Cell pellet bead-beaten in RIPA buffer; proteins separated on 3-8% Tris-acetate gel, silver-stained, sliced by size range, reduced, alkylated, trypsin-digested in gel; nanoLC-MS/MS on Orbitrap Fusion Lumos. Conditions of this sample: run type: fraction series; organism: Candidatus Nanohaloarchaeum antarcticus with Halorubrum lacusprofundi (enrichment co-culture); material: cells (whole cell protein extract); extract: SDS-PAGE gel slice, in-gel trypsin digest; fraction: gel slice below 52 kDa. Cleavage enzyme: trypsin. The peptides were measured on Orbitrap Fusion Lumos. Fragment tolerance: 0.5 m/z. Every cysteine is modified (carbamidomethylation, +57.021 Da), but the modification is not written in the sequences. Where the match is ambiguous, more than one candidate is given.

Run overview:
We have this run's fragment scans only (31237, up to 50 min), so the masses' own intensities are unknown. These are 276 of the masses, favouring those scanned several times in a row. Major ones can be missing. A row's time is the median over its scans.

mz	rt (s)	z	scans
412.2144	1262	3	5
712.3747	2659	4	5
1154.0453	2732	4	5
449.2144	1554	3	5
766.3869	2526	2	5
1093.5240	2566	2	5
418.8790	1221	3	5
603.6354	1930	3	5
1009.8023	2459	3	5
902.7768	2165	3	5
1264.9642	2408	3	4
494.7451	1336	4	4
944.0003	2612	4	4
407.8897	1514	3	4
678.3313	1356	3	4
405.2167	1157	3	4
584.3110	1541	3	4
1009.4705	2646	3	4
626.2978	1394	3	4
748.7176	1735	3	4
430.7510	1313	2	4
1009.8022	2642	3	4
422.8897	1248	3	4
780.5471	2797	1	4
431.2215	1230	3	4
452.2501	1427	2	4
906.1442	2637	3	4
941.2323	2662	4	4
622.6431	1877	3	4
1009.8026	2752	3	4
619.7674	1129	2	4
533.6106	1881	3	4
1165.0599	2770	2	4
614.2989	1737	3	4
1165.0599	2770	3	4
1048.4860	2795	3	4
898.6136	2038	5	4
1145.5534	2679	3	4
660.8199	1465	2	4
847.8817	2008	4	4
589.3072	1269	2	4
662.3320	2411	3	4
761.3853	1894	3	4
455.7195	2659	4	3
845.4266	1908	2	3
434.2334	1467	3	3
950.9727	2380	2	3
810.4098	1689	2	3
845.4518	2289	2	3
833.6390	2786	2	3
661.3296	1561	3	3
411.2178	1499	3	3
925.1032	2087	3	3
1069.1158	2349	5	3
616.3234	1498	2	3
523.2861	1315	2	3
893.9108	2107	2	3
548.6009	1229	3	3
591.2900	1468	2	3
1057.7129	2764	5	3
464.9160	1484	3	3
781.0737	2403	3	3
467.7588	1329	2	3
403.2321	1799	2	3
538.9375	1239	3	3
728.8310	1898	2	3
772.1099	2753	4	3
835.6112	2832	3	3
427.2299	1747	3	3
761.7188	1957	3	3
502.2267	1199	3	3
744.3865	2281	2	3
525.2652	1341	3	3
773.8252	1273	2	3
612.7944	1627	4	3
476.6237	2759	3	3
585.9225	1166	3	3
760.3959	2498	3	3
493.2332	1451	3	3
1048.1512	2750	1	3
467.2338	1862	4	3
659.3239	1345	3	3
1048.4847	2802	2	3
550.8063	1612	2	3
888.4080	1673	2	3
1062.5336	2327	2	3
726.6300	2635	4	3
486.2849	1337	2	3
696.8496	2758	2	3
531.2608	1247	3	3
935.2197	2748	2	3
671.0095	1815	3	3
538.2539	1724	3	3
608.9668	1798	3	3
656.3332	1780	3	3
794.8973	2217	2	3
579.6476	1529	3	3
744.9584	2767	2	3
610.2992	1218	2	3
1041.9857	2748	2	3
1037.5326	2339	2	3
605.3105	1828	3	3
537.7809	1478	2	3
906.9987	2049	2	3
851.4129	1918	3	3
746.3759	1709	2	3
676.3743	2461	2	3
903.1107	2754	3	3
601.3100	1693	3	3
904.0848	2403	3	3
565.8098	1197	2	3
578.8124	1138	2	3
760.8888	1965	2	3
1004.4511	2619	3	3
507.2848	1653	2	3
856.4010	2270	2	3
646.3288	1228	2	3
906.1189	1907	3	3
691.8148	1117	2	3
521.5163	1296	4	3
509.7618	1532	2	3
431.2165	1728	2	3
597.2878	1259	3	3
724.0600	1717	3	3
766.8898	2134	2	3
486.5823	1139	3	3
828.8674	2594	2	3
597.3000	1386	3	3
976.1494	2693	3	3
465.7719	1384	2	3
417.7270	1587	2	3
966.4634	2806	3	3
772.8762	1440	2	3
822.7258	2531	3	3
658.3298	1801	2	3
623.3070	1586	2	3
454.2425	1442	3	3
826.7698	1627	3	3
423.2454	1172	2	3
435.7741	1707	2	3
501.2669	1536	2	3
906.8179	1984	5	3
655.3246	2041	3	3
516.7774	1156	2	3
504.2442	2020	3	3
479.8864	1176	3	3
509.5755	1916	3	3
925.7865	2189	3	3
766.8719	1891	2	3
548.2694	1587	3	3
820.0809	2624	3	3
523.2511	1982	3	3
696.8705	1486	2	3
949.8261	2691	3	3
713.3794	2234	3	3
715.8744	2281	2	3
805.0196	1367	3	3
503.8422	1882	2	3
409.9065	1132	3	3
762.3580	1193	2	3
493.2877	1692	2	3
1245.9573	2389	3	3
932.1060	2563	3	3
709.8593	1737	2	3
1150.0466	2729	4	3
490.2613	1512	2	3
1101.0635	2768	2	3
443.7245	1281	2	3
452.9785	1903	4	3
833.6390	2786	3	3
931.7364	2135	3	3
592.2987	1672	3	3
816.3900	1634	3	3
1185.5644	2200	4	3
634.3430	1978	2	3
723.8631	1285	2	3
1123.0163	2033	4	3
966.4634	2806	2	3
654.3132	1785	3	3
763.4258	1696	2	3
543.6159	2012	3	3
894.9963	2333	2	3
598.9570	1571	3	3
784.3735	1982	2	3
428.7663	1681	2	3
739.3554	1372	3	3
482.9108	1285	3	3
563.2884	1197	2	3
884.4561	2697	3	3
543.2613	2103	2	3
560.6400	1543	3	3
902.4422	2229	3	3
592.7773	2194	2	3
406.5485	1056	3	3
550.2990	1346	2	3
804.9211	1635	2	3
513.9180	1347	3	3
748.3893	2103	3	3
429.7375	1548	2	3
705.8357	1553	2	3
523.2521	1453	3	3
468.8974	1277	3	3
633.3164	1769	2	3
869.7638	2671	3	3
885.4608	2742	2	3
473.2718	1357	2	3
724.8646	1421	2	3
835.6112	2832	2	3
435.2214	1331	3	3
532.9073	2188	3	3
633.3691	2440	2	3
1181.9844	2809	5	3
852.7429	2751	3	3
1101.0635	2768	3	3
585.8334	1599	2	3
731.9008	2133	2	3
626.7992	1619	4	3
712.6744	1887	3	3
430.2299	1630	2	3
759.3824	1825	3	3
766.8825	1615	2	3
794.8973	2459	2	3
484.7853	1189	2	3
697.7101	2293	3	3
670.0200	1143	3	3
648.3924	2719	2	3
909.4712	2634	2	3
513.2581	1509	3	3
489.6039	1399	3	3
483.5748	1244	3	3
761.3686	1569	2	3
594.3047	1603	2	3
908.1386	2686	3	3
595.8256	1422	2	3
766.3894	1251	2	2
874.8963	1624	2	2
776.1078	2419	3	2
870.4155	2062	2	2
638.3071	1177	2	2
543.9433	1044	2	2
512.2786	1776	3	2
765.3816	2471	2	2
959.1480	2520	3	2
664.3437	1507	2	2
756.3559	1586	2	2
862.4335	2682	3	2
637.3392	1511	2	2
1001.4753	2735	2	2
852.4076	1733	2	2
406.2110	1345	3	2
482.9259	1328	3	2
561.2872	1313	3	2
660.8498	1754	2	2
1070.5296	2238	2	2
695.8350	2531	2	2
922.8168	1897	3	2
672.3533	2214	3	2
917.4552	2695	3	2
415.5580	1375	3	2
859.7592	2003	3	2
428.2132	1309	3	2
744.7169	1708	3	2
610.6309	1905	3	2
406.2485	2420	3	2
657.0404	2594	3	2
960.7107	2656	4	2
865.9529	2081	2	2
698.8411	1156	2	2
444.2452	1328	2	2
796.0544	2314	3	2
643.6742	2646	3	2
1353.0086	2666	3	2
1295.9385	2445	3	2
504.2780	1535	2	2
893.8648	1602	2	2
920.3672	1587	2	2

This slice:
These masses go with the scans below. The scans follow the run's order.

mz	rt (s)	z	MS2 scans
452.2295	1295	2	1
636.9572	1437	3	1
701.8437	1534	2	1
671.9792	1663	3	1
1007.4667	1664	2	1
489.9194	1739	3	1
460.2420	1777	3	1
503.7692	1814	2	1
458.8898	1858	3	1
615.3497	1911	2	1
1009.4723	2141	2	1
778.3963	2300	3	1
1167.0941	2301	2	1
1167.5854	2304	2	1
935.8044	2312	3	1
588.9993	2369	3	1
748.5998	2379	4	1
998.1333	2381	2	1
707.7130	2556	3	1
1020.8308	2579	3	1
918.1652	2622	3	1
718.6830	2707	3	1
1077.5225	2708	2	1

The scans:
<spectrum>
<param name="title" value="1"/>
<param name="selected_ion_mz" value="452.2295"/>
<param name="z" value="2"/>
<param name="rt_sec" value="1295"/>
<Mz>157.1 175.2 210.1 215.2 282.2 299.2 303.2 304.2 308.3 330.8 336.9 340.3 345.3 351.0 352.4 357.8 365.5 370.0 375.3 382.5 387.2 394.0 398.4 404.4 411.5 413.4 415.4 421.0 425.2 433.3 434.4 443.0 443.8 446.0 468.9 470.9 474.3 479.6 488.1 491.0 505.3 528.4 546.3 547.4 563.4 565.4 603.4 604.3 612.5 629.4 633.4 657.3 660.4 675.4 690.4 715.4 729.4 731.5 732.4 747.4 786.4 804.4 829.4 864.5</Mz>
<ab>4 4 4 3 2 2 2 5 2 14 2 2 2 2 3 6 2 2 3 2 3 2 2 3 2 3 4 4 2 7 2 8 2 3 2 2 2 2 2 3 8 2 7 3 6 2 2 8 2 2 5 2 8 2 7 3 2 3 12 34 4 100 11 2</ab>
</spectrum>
Best hit: VGGGSLEER (50%); alternatively VGGGSIEER (50%)
The I/L forms fit the peaks equally well.
Fragment annotation (best match): 175.2 y1 | 304.2 y2 | 433.3 y3 | 546.3 y4 | 633.4 y5 | 690.4 y6 | 747.4 y7 | 804.4 y8 | 528.4 y4-18 | 786.4 y8-18 | 434.4 y3 iso1 | 547.4 y4 iso1

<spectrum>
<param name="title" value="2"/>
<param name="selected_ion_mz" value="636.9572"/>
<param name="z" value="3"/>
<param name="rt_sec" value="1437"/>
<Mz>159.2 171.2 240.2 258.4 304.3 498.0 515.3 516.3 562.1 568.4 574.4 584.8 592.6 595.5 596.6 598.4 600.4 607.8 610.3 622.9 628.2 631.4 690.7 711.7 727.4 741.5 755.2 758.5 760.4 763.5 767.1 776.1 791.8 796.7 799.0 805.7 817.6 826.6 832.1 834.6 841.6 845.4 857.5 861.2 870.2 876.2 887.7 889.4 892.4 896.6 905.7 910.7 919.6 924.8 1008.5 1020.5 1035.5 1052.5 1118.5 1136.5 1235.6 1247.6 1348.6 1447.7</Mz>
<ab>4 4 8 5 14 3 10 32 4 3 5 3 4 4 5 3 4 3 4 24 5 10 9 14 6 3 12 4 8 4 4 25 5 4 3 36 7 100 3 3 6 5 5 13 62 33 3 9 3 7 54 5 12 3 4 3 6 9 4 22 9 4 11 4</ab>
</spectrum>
Best hit: ASVTENRVYEEDPDER (99%)
Fragment annotation: 304.3 y2 | 516.3 y4 | 760.4 y6 | 889.4 y7 | 1052.5 y8 | 711.7 y11^2 | 776.1 y12^2 | 826.6 y13^2 | 876.2 y14^2 | 919.6 y15^2 | 159.2 b2 | 758.5 b7 | 857.5 b8 | 1020.5 b9 | 1035.5 y8-17 | 240.2 b3-18 | 741.5 b7-17

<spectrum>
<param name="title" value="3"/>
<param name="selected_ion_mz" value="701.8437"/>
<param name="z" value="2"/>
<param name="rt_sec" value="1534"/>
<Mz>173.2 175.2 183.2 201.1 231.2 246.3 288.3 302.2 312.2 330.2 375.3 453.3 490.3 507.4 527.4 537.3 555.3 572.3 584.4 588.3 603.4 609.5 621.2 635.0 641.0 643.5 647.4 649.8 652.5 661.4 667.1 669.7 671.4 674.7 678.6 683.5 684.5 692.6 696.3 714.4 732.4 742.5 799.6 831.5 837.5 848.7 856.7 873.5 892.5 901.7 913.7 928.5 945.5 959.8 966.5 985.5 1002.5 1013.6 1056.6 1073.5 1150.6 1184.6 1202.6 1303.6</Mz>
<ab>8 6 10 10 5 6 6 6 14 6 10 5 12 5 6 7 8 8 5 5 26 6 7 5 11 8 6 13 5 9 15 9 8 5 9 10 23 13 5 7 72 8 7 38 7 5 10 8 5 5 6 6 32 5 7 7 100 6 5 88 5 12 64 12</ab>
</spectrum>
Best hit: VTEAGNVEIDEAR (99%)
Fragment annotation: 175.2 y1 | 246.3 y2 | 375.3 y3 | 490.3 y4 | 603.4 y5 | 732.4 y6 | 831.5 y7 | 945.5 y8 | 1002.5 y9 | 1073.5 y10 | 537.3 y10^2 | 1202.6 y11 | 1303.6 y12 | 652.5 y12^2 | 201.1 b2 | 330.2 b3 | 572.3 b6 | 671.4 b7 | 714.4 y6-18 | 928.5 y8-17 | 985.5 y9-17 | 1056.6 y10-17 | 1184.6 y11-18 | 183.2 b2-18 | 312.2 b3-18 | 555.3 b6-17 | 173.2 a2 | 302.2 a3

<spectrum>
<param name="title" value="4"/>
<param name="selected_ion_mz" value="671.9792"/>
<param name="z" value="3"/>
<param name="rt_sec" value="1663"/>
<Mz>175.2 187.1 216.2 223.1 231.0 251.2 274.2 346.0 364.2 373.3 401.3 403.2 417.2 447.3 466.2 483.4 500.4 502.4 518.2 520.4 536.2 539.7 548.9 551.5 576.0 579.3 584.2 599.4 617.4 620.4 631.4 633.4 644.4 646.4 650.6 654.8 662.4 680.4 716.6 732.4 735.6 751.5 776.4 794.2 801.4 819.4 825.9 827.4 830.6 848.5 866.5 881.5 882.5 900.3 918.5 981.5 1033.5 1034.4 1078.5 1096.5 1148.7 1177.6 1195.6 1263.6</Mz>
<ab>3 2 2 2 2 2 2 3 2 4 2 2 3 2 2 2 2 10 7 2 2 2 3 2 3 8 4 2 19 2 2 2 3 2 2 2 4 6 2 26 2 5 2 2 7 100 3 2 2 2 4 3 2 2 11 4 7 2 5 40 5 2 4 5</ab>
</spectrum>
Best hit: SKSYLTADDDVSDDEVVR (99%)
Fragment annotation: 175.2 y1 | 274.2 y2 | 373.3 y3 | 187.1 y3^2 | 502.4 y4 | 617.4 y5 | 732.4 y6 | 819.4 y7 | 918.5 y8 | 1033.5 y9 | 1148.7 y10 | 1263.6 y11 | 216.2 b2 | 466.2 b4 | 579.3 b5 | 680.4 b6 | 751.5 b7 | 866.5 b8 | 981.5 b9 | 1096.5 b10 | 548.9 b10^2 | 1195.6 b11 | 599.4 y5-18 | 801.4 y7-18 | 662.4 b6-18 | 1078.5 b10-18 | 1034.4 y9 iso1

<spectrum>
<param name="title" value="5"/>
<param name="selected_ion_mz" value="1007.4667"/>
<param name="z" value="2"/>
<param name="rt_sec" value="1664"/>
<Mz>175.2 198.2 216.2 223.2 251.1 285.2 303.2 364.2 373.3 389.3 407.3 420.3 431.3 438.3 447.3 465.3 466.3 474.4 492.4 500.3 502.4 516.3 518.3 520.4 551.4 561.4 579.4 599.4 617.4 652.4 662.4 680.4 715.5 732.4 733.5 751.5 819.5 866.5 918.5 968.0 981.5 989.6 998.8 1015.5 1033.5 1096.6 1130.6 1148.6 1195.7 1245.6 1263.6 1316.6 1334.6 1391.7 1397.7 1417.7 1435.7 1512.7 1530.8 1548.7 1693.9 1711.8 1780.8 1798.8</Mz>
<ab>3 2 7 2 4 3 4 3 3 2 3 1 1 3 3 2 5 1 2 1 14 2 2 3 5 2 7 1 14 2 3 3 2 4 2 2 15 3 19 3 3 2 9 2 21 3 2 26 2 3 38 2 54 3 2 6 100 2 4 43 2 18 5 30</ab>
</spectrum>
Same neutral mass as scan 4, in a different charge state and at about the same time. The peaks in common include that scan's y4, y5, y6, y7, y8, y9, y10 and y11.
Best hit: SKSYLTADDDVSDDEVVR (99%)
Fragment annotation: 175.2 y1 | 373.3 y3 | 502.4 y4 | 617.4 y5 | 732.4 y6 | 819.5 y7 | 918.5 y8 | 1033.5 y9 | 1148.6 y10 | 1263.6 y11 | 1334.6 y12 | 1435.7 y13 | 1548.7 y14 | 1711.8 y15 | 1798.8 y16 | 216.2 b2 | 303.2 b3 | 466.3 b4 | 579.4 b5 | 680.4 b6 | 751.5 b7 | 866.5 b8 | 981.5 b9 | 1096.6 b10 | 1195.7 b11 | 1397.7 b13 | 1512.7 b14 | 599.4 y5-18 | 1015.5 y9-18 | 1130.6 y10-18 | 1245.6 y11-18 | 1316.6 y12-18 | 1417.7 y13-18 | 1530.8 y14-18 | 1780.8 y16-18 | 198.2 b2-18 | 285.2 b3-18 | 561.4 b5-18 | 662.4 b6-18 | 438.3 a4 | 551.4 a5 | 998.8 precursor-18^2

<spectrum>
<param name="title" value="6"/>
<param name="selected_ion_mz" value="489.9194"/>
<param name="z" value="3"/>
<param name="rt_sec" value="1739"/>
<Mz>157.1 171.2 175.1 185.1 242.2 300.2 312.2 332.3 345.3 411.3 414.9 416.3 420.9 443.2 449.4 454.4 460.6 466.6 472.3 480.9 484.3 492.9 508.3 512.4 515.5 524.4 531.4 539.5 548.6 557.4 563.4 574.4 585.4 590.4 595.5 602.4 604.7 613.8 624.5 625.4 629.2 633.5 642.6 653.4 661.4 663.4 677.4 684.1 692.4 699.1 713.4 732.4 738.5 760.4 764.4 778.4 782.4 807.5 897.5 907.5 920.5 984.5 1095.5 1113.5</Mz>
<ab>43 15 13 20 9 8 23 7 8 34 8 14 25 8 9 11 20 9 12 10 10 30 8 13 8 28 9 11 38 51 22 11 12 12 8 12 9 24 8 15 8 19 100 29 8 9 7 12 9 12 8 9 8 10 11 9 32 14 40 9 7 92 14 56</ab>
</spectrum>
Best hit: ALGLESDEEIVHR (99%)
Fragment annotation: 175.1 y1 | 312.2 y2 | 411.3 y3 | 524.4 y4 | 653.4 y5 | 782.4 y6 | 897.5 y7 | 449.4 y7^2 | 984.5 y8 | 492.9 y8^2 | 1113.5 y9 | 557.4 y9^2 | 613.8 y10^2 | 642.6 y11^2 | 699.1 y12^2 | 185.1 b2 | 242.2 b3 | 484.3 b5 | 764.4 y6-18 | 1095.5 y9-18 | 633.5 y11-18^2 | 157.1 a2 or y1-18

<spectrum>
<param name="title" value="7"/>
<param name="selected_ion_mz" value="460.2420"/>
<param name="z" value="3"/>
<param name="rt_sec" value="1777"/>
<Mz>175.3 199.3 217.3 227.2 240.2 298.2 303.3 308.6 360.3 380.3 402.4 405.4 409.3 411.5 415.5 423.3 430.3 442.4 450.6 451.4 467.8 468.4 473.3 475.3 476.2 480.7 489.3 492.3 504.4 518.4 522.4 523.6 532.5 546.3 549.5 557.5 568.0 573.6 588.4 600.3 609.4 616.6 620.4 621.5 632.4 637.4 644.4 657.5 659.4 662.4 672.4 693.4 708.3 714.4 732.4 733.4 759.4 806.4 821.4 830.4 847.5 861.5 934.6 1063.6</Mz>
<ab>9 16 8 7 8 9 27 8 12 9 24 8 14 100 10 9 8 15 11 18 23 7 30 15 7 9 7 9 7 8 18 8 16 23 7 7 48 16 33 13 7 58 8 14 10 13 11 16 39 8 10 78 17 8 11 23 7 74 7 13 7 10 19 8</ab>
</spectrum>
Best hit: FPAEKFADAVGAR (99%)
Fragment annotation: 175.3 y1 | 303.3 y3 | 402.4 y4 | 473.3 y5 | 588.4 y6 | 659.4 y7 | 806.4 y8 | 934.6 y9 | 467.8 y9^2 | 1063.6 y10 | 532.5 y10^2 | 568.0 y11^2 | 616.6 y12^2 | 411.5 y12^3 | 489.3 b9^2 | 227.2 b2-18 | 298.2 b3-18 | 217.3 a2

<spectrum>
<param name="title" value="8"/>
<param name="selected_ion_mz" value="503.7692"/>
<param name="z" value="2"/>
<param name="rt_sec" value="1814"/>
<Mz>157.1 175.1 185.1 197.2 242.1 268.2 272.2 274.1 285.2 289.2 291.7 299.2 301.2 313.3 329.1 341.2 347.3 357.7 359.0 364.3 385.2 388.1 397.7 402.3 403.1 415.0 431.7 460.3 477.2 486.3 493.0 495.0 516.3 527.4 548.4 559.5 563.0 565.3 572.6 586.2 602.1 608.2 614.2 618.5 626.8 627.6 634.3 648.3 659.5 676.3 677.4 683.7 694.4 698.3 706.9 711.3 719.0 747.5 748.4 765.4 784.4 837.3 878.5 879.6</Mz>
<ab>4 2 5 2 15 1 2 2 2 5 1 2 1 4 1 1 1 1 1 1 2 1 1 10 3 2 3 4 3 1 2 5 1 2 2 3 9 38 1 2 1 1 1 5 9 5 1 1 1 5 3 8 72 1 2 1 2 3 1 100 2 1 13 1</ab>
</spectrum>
Best hit: GALAEYLNR (98%)
Fragment annotation: 175.1 y1 | 289.2 y2 | 402.3 y3 | 565.3 y4 | 694.4 y5 | 765.4 y6 | 878.5 y7 | 242.1 b3 | 313.3 b4 | 157.1 y1-18 | 548.4 y4-17 | 676.3 y5-18 | 747.5 y6-18 | 285.2 a4 | 495.0 precursor-18^2 | 403.1 y3 iso1 | 879.6 y7 iso1

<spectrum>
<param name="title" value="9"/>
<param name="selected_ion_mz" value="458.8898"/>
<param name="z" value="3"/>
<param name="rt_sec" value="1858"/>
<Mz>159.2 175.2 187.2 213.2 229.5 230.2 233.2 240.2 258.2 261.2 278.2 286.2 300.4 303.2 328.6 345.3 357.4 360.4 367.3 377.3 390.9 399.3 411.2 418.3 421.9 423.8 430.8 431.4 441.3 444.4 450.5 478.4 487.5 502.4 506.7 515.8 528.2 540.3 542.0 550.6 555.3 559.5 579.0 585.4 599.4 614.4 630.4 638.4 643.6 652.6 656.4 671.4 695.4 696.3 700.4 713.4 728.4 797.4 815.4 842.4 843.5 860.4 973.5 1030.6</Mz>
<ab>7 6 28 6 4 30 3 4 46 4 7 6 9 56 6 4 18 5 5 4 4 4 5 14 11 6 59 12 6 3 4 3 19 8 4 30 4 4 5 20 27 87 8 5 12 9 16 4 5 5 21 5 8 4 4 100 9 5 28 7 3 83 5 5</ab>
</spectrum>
Best hit: AWSGLFGTHDQR (99%)
Fragment annotation: 175.2 y1 | 303.2 y2 | 418.3 y3 | 555.3 y4 | 278.2 y4^2 | 656.4 y5 | 713.4 y6 | 357.4 y6^2 | 860.4 y7 | 430.8 y7^2 | 973.5 y8 | 487.5 y8^2 | 1030.6 y9 | 515.8 y9^2 | 559.5 y10^2 | 652.6 y11^2 | 258.2 b2 | 345.3 b3 | 360.4 b7^2 | 286.2 y2-17 | 638.4 y5-18 | 695.4 y6-18 | 842.4 y7-18 | 421.9 y7-18^2 | 550.6 y10-18^2 | 240.2 b2-18 | 230.2 a2 | 159.2 immonium W

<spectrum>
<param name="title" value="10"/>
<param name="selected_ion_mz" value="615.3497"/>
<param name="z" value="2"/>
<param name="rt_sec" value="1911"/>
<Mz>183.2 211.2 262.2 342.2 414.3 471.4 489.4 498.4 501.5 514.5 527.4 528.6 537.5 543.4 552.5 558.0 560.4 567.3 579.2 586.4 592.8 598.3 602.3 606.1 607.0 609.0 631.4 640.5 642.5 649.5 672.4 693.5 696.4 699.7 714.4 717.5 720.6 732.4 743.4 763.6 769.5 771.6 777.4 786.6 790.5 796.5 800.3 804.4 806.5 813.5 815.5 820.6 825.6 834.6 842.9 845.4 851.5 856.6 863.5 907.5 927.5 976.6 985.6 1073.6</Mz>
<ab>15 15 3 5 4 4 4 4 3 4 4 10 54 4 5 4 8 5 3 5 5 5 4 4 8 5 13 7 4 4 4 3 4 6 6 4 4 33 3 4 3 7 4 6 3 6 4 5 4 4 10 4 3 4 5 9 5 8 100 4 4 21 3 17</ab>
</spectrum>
Best hit: GVPIMTAAQTIK (99%)
Fragment annotation: 489.4 y4 | 560.4 y5 | 631.4 y6 | 732.4 y7 | 863.5 y8 | 976.6 y9 | 1073.6 y10 | 537.5 y10^2 | 498.4 b5 | 471.4 y4-18 | 714.4 y7-18 | 845.4 y8-18 | 528.6 y10-18^2 | 851.5 b9-18

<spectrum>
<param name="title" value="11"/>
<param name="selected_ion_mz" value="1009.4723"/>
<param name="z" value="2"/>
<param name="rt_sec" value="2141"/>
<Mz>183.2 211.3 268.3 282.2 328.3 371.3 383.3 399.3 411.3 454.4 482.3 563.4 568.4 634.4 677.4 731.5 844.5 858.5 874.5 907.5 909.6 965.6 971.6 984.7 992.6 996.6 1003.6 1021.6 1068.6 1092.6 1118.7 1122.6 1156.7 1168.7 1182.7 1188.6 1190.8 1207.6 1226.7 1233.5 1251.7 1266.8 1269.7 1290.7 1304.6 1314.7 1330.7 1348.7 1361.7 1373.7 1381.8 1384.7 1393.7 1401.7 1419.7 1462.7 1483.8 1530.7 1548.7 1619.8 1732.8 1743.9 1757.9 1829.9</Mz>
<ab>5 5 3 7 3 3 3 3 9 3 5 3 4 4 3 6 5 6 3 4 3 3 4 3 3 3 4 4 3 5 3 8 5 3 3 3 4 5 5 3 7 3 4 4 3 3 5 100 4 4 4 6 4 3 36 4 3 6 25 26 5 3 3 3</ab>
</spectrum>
Best hit: STPLAEAPEDYLYTYER (99%)
Fragment annotation: 568.4 y4 | 731.5 y5 | 844.5 y6 | 1122.6 y8 | 1251.7 y9 | 1348.7 y10 | 1419.7 y11 | 1548.7 y12 | 1619.8 y13 | 1732.8 y14 | 1829.9 y15 | 399.3 b4 | 1233.5 y9-18 | 1330.7 y10-18 | 1401.7 y11-18 | 1530.7 y12-18 | 268.3 b3-18 | 1156.7 b11-18 | 1269.7 b12-18 | 371.3 a4

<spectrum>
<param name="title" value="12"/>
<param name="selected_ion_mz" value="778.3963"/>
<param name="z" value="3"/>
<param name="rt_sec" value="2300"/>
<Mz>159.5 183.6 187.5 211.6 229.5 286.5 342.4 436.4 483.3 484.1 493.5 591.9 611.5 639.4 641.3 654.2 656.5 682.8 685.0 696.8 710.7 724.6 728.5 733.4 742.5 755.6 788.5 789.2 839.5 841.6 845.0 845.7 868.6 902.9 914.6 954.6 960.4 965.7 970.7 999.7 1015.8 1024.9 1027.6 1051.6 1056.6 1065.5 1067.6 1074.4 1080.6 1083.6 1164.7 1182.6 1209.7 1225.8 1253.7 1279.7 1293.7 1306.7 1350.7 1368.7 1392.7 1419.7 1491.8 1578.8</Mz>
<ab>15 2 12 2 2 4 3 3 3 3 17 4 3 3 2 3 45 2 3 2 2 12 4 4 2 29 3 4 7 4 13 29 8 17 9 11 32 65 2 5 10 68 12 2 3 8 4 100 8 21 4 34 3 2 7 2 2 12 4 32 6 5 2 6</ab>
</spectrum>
Best hit: SVVEDDLRLPEDPLVYGFGGR (99%)
Fragment annotation: 436.4 y4 | 493.5 y5 | 656.5 y6 | 755.6 y7 | 868.6 y8 | 965.7 y9 | 1080.6 y10 | 1209.7 y11 | 1306.7 y12 | 654.2 y12^2 | 1419.7 y13 | 788.5 y14^2 | 845.0 y15^2 | 902.9 y16^2 | 960.4 y17^2 | 1024.9 y18^2 | 1074.4 y19^2 | 187.5 b2 | 914.6 b8 | 1027.6 b9 | 1253.7 b11 | 1368.7 b12 | 685.0 b12^2 | 733.4 b13^2 | 1578.8 b14 | 839.5 b15^2 | 1051.6 b19^2 | 639.4 y6-17 | 1015.8 y18-18^2 | 1350.7 b12-18 | 724.6 b13-18^2 | 999.7 a9

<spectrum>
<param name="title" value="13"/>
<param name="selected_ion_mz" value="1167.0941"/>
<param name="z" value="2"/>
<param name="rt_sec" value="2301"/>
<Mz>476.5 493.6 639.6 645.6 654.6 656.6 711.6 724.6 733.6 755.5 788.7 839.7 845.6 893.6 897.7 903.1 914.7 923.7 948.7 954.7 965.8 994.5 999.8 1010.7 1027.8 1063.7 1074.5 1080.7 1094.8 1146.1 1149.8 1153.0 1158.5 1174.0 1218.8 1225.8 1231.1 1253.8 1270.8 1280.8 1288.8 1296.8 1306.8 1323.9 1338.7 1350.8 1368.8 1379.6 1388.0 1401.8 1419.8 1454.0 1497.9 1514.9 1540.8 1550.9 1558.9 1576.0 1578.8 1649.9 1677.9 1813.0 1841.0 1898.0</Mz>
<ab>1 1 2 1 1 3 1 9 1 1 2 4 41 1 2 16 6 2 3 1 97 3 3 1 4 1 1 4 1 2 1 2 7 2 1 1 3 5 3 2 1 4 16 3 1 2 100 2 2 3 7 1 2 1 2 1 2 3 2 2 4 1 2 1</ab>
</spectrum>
Same neutral mass as scan 12, in a different charge state and at about the same time. Recurring here: scan 12's b12, b14, b15^2, y6, y9, y10, y12 and y13.
Best hit: SVVEDDLRLPEDPLVYGFGGR (99%)
Fragment annotation: 656.6 y6 | 965.8 y9 | 1080.7 y10 | 1306.8 y12 | 1419.8 y13 | 1576.0 y14 | 914.7 b8 | 1027.8 b9 | 1253.8 b11 | 1368.8 b12 | 1578.8 b14 | 1677.9 b15 | 839.7 b15^2 | 1841.0 b16 | 948.7 y9-17 | 1401.8 y13-18 | 1558.9 y14-17 | 1350.8 b12-18 | 724.6 b13-18^2 | 999.8 a9 | 1649.9 a15

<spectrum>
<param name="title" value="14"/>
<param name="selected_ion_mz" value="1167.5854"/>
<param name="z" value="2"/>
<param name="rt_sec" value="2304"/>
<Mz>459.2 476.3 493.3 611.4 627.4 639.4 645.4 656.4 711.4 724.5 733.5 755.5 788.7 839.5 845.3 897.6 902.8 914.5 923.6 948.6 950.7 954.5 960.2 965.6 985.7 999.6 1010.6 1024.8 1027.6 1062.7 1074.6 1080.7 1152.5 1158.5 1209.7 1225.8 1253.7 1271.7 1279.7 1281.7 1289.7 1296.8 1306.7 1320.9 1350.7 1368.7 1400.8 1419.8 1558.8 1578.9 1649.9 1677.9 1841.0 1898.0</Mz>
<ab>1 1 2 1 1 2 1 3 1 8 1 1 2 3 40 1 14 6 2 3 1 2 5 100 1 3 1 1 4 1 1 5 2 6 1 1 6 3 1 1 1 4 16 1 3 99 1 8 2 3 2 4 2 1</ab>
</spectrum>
Best hit: SVVEDDLRLPEDPLVYGFGGR selected as M+1 (90%)
Fragment annotation: 493.3 y5 | 656.4 y6 | 755.5 y7 | 965.6 y9 | 1080.7 y10 | 1306.7 y12 | 1419.8 y13 | 788.7 y14^2 | 845.3 y15^2 | 902.8 y16^2 | 960.2 y17^2 | 645.4 b6 | 914.5 b8 | 1027.6 b9 | 1253.7 b11 | 1368.7 b12 | 1578.9 b14 | 1677.9 b15 | 839.5 b15^2 | 1841.0 b16 | 1898.0 b17 | 948.6 y9-17 | 1010.6 b9-17 | 1350.7 b12-18 | 724.5 b13-18^2 | 999.6 a9 | 1649.9 a15

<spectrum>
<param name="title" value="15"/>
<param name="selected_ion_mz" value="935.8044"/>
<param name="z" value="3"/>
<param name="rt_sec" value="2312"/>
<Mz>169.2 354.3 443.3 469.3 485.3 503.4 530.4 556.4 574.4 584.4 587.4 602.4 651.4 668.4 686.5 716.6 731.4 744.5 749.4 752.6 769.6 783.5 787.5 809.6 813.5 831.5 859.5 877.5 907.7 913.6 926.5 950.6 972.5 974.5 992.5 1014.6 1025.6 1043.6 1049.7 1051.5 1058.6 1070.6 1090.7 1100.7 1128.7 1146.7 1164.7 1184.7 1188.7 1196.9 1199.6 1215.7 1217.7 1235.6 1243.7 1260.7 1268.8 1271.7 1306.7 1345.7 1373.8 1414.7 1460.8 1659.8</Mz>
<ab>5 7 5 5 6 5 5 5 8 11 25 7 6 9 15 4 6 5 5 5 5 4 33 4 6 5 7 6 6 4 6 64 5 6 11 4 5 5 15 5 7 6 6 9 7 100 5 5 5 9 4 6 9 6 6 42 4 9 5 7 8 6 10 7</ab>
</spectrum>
Best hit: GSGIGMVFQDPQQSLNPVYTVGNQIR (99%)
Fragment annotation: 530.4 y4 | 587.4 y5 | 686.5 y6 | 787.5 y7 | 950.6 y8 | 1049.7 y9 | 1146.7 y10 | 1260.7 y11 | 1373.8 y12 | 1460.8 y13 | 907.7 y16^2 | 503.4 b6 | 602.4 b7 | 749.4 b8 | 877.5 b9 | 992.5 b10 | 1217.7 b12 | 1345.7 b13 | 1659.8 b16 | 668.4 y6-18 | 769.6 y7-18 | 1128.7 y10-18 | 1243.7 y11-17 | 354.3 b5-18 | 485.3 b6-18 | 584.4 b7-18 | 974.5 b10-18 | 1199.6 b12-18 | 1414.7 b14-18 | 1051.5 b20-18^2

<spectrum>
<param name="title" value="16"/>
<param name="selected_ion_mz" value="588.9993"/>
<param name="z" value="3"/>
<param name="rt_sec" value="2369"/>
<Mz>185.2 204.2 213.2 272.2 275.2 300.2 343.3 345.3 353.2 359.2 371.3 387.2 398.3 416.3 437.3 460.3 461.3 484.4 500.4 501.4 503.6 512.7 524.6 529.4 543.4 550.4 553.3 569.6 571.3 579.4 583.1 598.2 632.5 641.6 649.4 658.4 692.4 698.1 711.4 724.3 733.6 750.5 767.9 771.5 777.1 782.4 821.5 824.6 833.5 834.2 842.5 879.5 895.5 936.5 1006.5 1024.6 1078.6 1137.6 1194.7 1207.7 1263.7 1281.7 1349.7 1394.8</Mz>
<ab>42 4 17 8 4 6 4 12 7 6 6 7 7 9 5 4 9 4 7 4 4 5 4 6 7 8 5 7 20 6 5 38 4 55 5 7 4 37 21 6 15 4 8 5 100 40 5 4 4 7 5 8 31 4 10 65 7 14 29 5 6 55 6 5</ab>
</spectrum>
Best hit: VISAISGIEIALHDAAGK (99%)
Fragment annotation: 204.2 y2 | 275.2 y3 | 461.3 y5 | 598.2 y6 | 711.4 y7 | 782.4 y8 | 895.5 y9 | 1024.6 y10 | 1137.6 y11 | 569.6 y11^2 | 1194.7 y12 | 1281.7 y13 | 641.6 y13^2 | 1394.8 y14 | 698.1 y14^2 | 733.6 y15^2 | 777.1 y16^2 | 833.5 y17^2 | 213.2 b2 | 300.2 b3 | 371.3 b4 | 484.4 b5 | 571.3 b6 | 1006.5 y10-18 | 1263.7 y13-18 | 353.2 b4-18 | 553.3 b6-18 | 185.2 a2 | 272.2 a3 | 343.3 a4 | 543.4 a6

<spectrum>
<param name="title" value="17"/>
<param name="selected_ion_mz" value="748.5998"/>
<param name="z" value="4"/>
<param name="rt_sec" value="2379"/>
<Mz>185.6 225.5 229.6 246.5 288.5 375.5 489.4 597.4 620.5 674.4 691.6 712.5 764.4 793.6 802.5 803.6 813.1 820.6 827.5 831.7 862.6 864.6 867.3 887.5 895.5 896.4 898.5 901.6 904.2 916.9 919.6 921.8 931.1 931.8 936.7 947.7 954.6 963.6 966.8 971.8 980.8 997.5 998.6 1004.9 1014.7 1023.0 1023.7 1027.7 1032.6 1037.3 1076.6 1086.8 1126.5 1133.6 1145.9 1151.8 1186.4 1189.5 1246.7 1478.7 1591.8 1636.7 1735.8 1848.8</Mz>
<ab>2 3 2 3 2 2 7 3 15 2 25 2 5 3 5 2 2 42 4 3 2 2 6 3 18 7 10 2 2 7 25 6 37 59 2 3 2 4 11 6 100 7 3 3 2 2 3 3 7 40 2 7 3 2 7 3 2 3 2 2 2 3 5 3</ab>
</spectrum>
Best hit: SHGSLDDDAVESYREAGAVLVEAMNEAR (99%)
Fragment annotation: 489.4 y4 | 620.5 y5 | 691.6 y6 | 820.6 y7 | 919.6 y8 | 1032.6 y9 | 597.4 b6 | 712.5 b7 | 827.5 b8 | 898.5 b9 | 997.5 b10 | 1126.5 b11 | 895.5 b17^2 | 931.1 b18^2 | 980.8 b19^2 | 1037.3 b20^2 | 1086.8 b21^2 | 802.5 y7-18 | 1014.7 y9-18 | 1246.7 y23-18^2 | 803.6 y7-18 iso1 | 998.6 b10 iso1

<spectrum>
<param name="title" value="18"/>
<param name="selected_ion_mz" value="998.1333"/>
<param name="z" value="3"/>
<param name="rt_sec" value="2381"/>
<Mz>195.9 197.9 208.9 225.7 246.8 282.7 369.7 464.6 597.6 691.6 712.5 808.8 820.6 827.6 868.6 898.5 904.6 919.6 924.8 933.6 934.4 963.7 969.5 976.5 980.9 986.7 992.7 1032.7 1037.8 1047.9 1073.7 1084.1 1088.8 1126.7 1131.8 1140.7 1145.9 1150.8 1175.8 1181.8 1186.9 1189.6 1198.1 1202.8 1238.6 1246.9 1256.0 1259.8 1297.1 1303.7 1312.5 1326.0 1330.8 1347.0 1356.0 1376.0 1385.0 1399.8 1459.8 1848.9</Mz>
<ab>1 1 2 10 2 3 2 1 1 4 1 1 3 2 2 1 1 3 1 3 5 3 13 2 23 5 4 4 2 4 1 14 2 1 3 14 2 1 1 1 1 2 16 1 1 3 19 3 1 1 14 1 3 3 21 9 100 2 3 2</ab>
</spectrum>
Best hit: SHGSLDDDAVESYREAGAVLVEAMNEAR selected as M+1 (99%)
Fragment annotation: 691.6 y6 | 820.6 y7 | 919.6 y8 | 1032.7 y9 | 1131.8 y10 | 1202.8 y11 | 1259.8 y12 | 1330.8 y13 | 1459.8 y14 | 933.6 y17^2 | 1047.9 y19^2 | 1140.7 y21^2 | 1198.1 y22^2 | 1256.0 y23^2 | 1312.5 y24^2 | 1356.0 y25^2 | 712.5 b7 | 1126.7 b11 | 980.9 b19^2 | 1246.9 y23-18^2 | 1347.0 y25-18^2

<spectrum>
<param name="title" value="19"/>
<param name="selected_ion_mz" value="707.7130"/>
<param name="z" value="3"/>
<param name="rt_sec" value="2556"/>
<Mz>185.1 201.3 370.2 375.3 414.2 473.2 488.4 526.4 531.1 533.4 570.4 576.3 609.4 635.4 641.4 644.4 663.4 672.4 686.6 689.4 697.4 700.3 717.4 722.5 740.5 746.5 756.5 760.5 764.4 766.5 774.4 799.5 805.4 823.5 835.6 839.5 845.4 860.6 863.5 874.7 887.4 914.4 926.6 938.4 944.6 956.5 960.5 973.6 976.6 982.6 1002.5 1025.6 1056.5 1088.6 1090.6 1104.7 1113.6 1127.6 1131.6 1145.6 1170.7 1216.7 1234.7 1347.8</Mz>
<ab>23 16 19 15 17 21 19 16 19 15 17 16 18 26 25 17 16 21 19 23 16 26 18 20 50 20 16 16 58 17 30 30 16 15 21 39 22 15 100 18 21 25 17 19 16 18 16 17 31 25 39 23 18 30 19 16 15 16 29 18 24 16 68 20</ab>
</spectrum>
Best hit: unidentified

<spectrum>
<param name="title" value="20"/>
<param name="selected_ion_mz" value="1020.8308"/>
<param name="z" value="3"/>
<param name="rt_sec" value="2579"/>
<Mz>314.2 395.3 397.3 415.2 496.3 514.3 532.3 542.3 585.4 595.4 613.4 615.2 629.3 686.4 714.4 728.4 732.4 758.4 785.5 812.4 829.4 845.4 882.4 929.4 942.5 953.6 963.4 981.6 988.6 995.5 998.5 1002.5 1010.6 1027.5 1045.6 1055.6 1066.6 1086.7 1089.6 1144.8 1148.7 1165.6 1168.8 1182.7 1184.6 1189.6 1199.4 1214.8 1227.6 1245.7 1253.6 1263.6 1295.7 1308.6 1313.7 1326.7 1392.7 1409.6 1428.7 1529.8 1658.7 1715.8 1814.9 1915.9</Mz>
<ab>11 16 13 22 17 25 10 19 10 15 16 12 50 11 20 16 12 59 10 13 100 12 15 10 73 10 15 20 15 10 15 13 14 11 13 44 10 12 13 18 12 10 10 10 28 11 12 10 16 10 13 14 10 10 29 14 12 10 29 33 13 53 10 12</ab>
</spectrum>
Best hit: VTVDVVDGPVYTVGETDEELLAESFGYR selected as M+1 (99%)
Fragment annotation: 395.3 y3 | 542.3 y4 | 629.3 y5 | 758.4 y6 | 829.4 y7 | 942.5 y8 | 1055.6 y9 | 1184.6 y10 | 1313.7 y11 | 1428.7 y12 | 1529.8 y13 | 1658.7 y14 | 1715.8 y15 | 1814.9 y16 | 1915.9 y17 | 1089.6 y19^2 | 415.2 b4 | 514.3 b5 | 613.4 b6 | 728.4 b7 | 785.5 b8 | 882.4 b9 | 981.6 b10 | 1144.8 b11 | 1245.7 b12 | 812.4 y7-17 | 1295.7 y11-18 | 397.3 b4-18 | 496.3 b5-18 | 595.4 b6-18 | 1227.6 b12-18 | 1326.7 b13-18 | 585.4 a6 | 953.6 a10

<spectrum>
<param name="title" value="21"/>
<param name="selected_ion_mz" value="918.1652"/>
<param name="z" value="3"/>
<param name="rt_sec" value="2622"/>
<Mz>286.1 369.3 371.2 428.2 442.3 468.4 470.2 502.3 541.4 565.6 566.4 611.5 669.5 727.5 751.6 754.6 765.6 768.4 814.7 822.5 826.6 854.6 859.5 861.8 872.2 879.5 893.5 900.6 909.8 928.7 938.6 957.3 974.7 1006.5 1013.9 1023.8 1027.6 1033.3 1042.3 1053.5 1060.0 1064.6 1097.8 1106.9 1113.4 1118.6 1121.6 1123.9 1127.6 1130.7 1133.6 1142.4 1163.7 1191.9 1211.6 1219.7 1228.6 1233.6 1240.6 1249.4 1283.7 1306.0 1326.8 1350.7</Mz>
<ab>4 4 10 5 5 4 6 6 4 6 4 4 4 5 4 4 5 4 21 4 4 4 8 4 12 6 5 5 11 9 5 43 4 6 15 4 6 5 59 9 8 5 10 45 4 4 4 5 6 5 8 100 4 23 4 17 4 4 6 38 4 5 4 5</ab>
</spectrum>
Best hit: AAIDVAEGLGIDVALVDRDIQTTIQR (99%)
Fragment annotation: 859.5 y7 | 974.7 y8 | 1130.7 y9 | 814.7 y14^2 | 872.2 y15^2 | 928.7 y16^2 | 957.3 y17^2 | 1013.9 y18^2 | 1042.3 y19^2 | 1106.9 y20^2 | 1142.4 y21^2 | 1191.9 y22^2 | 1249.4 y23^2 | 1306.0 y24^2 | 371.2 b4 | 470.2 b5 | 541.4 b6 | 727.5 b8 | 754.6 b16^2 | 1118.6 b22^2 | 286.1 y2-17 | 1228.6 y10-17 | 1326.8 y11-18 | 1097.8 y20-18^2 | 822.5 b9-18 | 879.5 b10-18

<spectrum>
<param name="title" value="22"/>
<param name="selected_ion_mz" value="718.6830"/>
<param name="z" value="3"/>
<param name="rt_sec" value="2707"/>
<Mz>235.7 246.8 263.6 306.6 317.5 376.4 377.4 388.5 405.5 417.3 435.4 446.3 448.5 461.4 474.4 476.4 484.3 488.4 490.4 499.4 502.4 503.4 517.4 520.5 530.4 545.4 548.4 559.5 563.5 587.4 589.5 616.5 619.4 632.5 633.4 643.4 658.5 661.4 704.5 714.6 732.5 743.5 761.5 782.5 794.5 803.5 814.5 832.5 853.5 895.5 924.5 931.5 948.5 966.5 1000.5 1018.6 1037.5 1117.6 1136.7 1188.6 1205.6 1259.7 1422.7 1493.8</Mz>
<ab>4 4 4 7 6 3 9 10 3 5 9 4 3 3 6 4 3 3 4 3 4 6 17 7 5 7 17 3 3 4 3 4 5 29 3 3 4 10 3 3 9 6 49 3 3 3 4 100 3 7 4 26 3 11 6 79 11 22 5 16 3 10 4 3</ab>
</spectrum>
Best hit: GDFDLIAYAAVSVAEDEAAAR (99%)
Fragment annotation: 388.5 y4 | 517.4 y5 | 632.5 y6 | 761.5 y7 | 832.5 y8 | 931.5 y9 | 1018.6 y10 | 1117.6 y11 | 559.5 y11^2 | 1188.6 y12 | 1259.7 y13 | 1422.7 y14 | 1493.8 y15 | 435.4 b4 | 548.4 b5 | 661.4 b6 | 732.5 b7 | 895.5 b8 | 966.5 b9 | 1037.5 b10 | 1136.7 b11 | 499.4 y5-18 | 743.5 y7-18 | 814.5 y8-18 | 1000.5 y10-18 | 530.4 b5-18 | 643.4 b6-18 | 948.5 b9-18 | 704.5 a7

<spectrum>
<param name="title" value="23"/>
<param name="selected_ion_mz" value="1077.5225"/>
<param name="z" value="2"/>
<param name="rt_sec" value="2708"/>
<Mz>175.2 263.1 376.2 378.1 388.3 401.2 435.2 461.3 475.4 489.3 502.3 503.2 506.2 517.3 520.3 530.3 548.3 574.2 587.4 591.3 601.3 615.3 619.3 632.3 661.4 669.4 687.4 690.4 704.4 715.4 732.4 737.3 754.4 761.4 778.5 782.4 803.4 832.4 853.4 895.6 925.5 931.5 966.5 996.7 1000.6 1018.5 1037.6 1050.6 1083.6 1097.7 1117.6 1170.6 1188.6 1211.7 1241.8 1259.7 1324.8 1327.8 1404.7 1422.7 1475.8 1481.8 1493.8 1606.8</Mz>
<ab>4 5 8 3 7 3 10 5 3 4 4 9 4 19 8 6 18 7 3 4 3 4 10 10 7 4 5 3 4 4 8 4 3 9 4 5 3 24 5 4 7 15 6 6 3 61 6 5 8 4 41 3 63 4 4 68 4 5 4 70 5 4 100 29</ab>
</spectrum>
The same neutral mass as scan 22, in a different charge state and at about the same time. The peaks in common include scan 22's y8, y9, y10, y11, y12, y13, y14 and y15.
Best hit: GDFDLIAYAAVSVAEDEAAAR (99%)
Fragment annotation: 175.2 y1 | 388.3 y4 | 517.3 y5 | 632.3 y6 | 761.4 y7 | 832.4 y8 | 931.5 y9 | 1018.5 y10 | 1117.6 y11 | 1188.6 y12 | 1259.7 y13 | 1422.7 y14 | 1493.8 y15 | 1606.8 y16 | 435.2 b4 | 548.3 b5 | 661.4 b6 | 732.4 b7 | 895.6 b8 | 966.5 b9 | 1037.6 b10 | 615.3 y6-17 | 1000.6 y10-18 | 1170.6 y12-18 | 1241.8 y13-18 | 1404.7 y14-18 | 1475.8 y15-18 | 530.3 b5-18 | 715.4 b7-17 | 520.3 a5 | 704.4 a7

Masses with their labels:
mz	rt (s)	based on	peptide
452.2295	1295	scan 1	VGGGSLEER (I or L uncertain)
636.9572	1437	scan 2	ASVTENRVYEEDPDER
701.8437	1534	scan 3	VTEAGNVEIDEAR
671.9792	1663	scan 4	SKSYLTADDDVSDDEVVR
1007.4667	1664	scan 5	SKSYLTADDDVSDDEVVR
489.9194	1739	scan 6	ALGLESDEEIVHR
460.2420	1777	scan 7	FPAEKFADAVGAR
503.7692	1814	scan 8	GALAEYLNR
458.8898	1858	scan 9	AWSGLFGTHDQR
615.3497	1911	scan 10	GVPIMTAAQTIK
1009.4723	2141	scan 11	STPLAEAPEDYLYTYER
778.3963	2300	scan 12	SVVEDDLRLPEDPLVYGFGGR
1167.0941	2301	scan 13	SVVEDDLRLPEDPLVYGFGGR
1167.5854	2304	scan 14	SVVEDDLRLPEDPLVYGFGGR selected as M+1
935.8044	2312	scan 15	GSGIGMVFQDPQQSLNPVYTVGNQIR
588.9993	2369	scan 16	VISAISGIEIALHDAAGK
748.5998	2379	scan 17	SHGSLDDDAVESYREAGAVLVEAMNEAR
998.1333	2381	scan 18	SHGSLDDDAVESYREAGAVLVEAMNEAR selected as M+1
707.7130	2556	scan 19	no label
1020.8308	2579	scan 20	VTVDVVDGPVYTVGETDEELLAESFGYR selected as M+1
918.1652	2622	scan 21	AAIDVAEGLGIDVALVDRDIQTTIQR
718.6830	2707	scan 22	GDFDLIAYAAVSVAEDEAAAR
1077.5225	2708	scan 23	GDFDLIAYAAVSVAEDEAAAR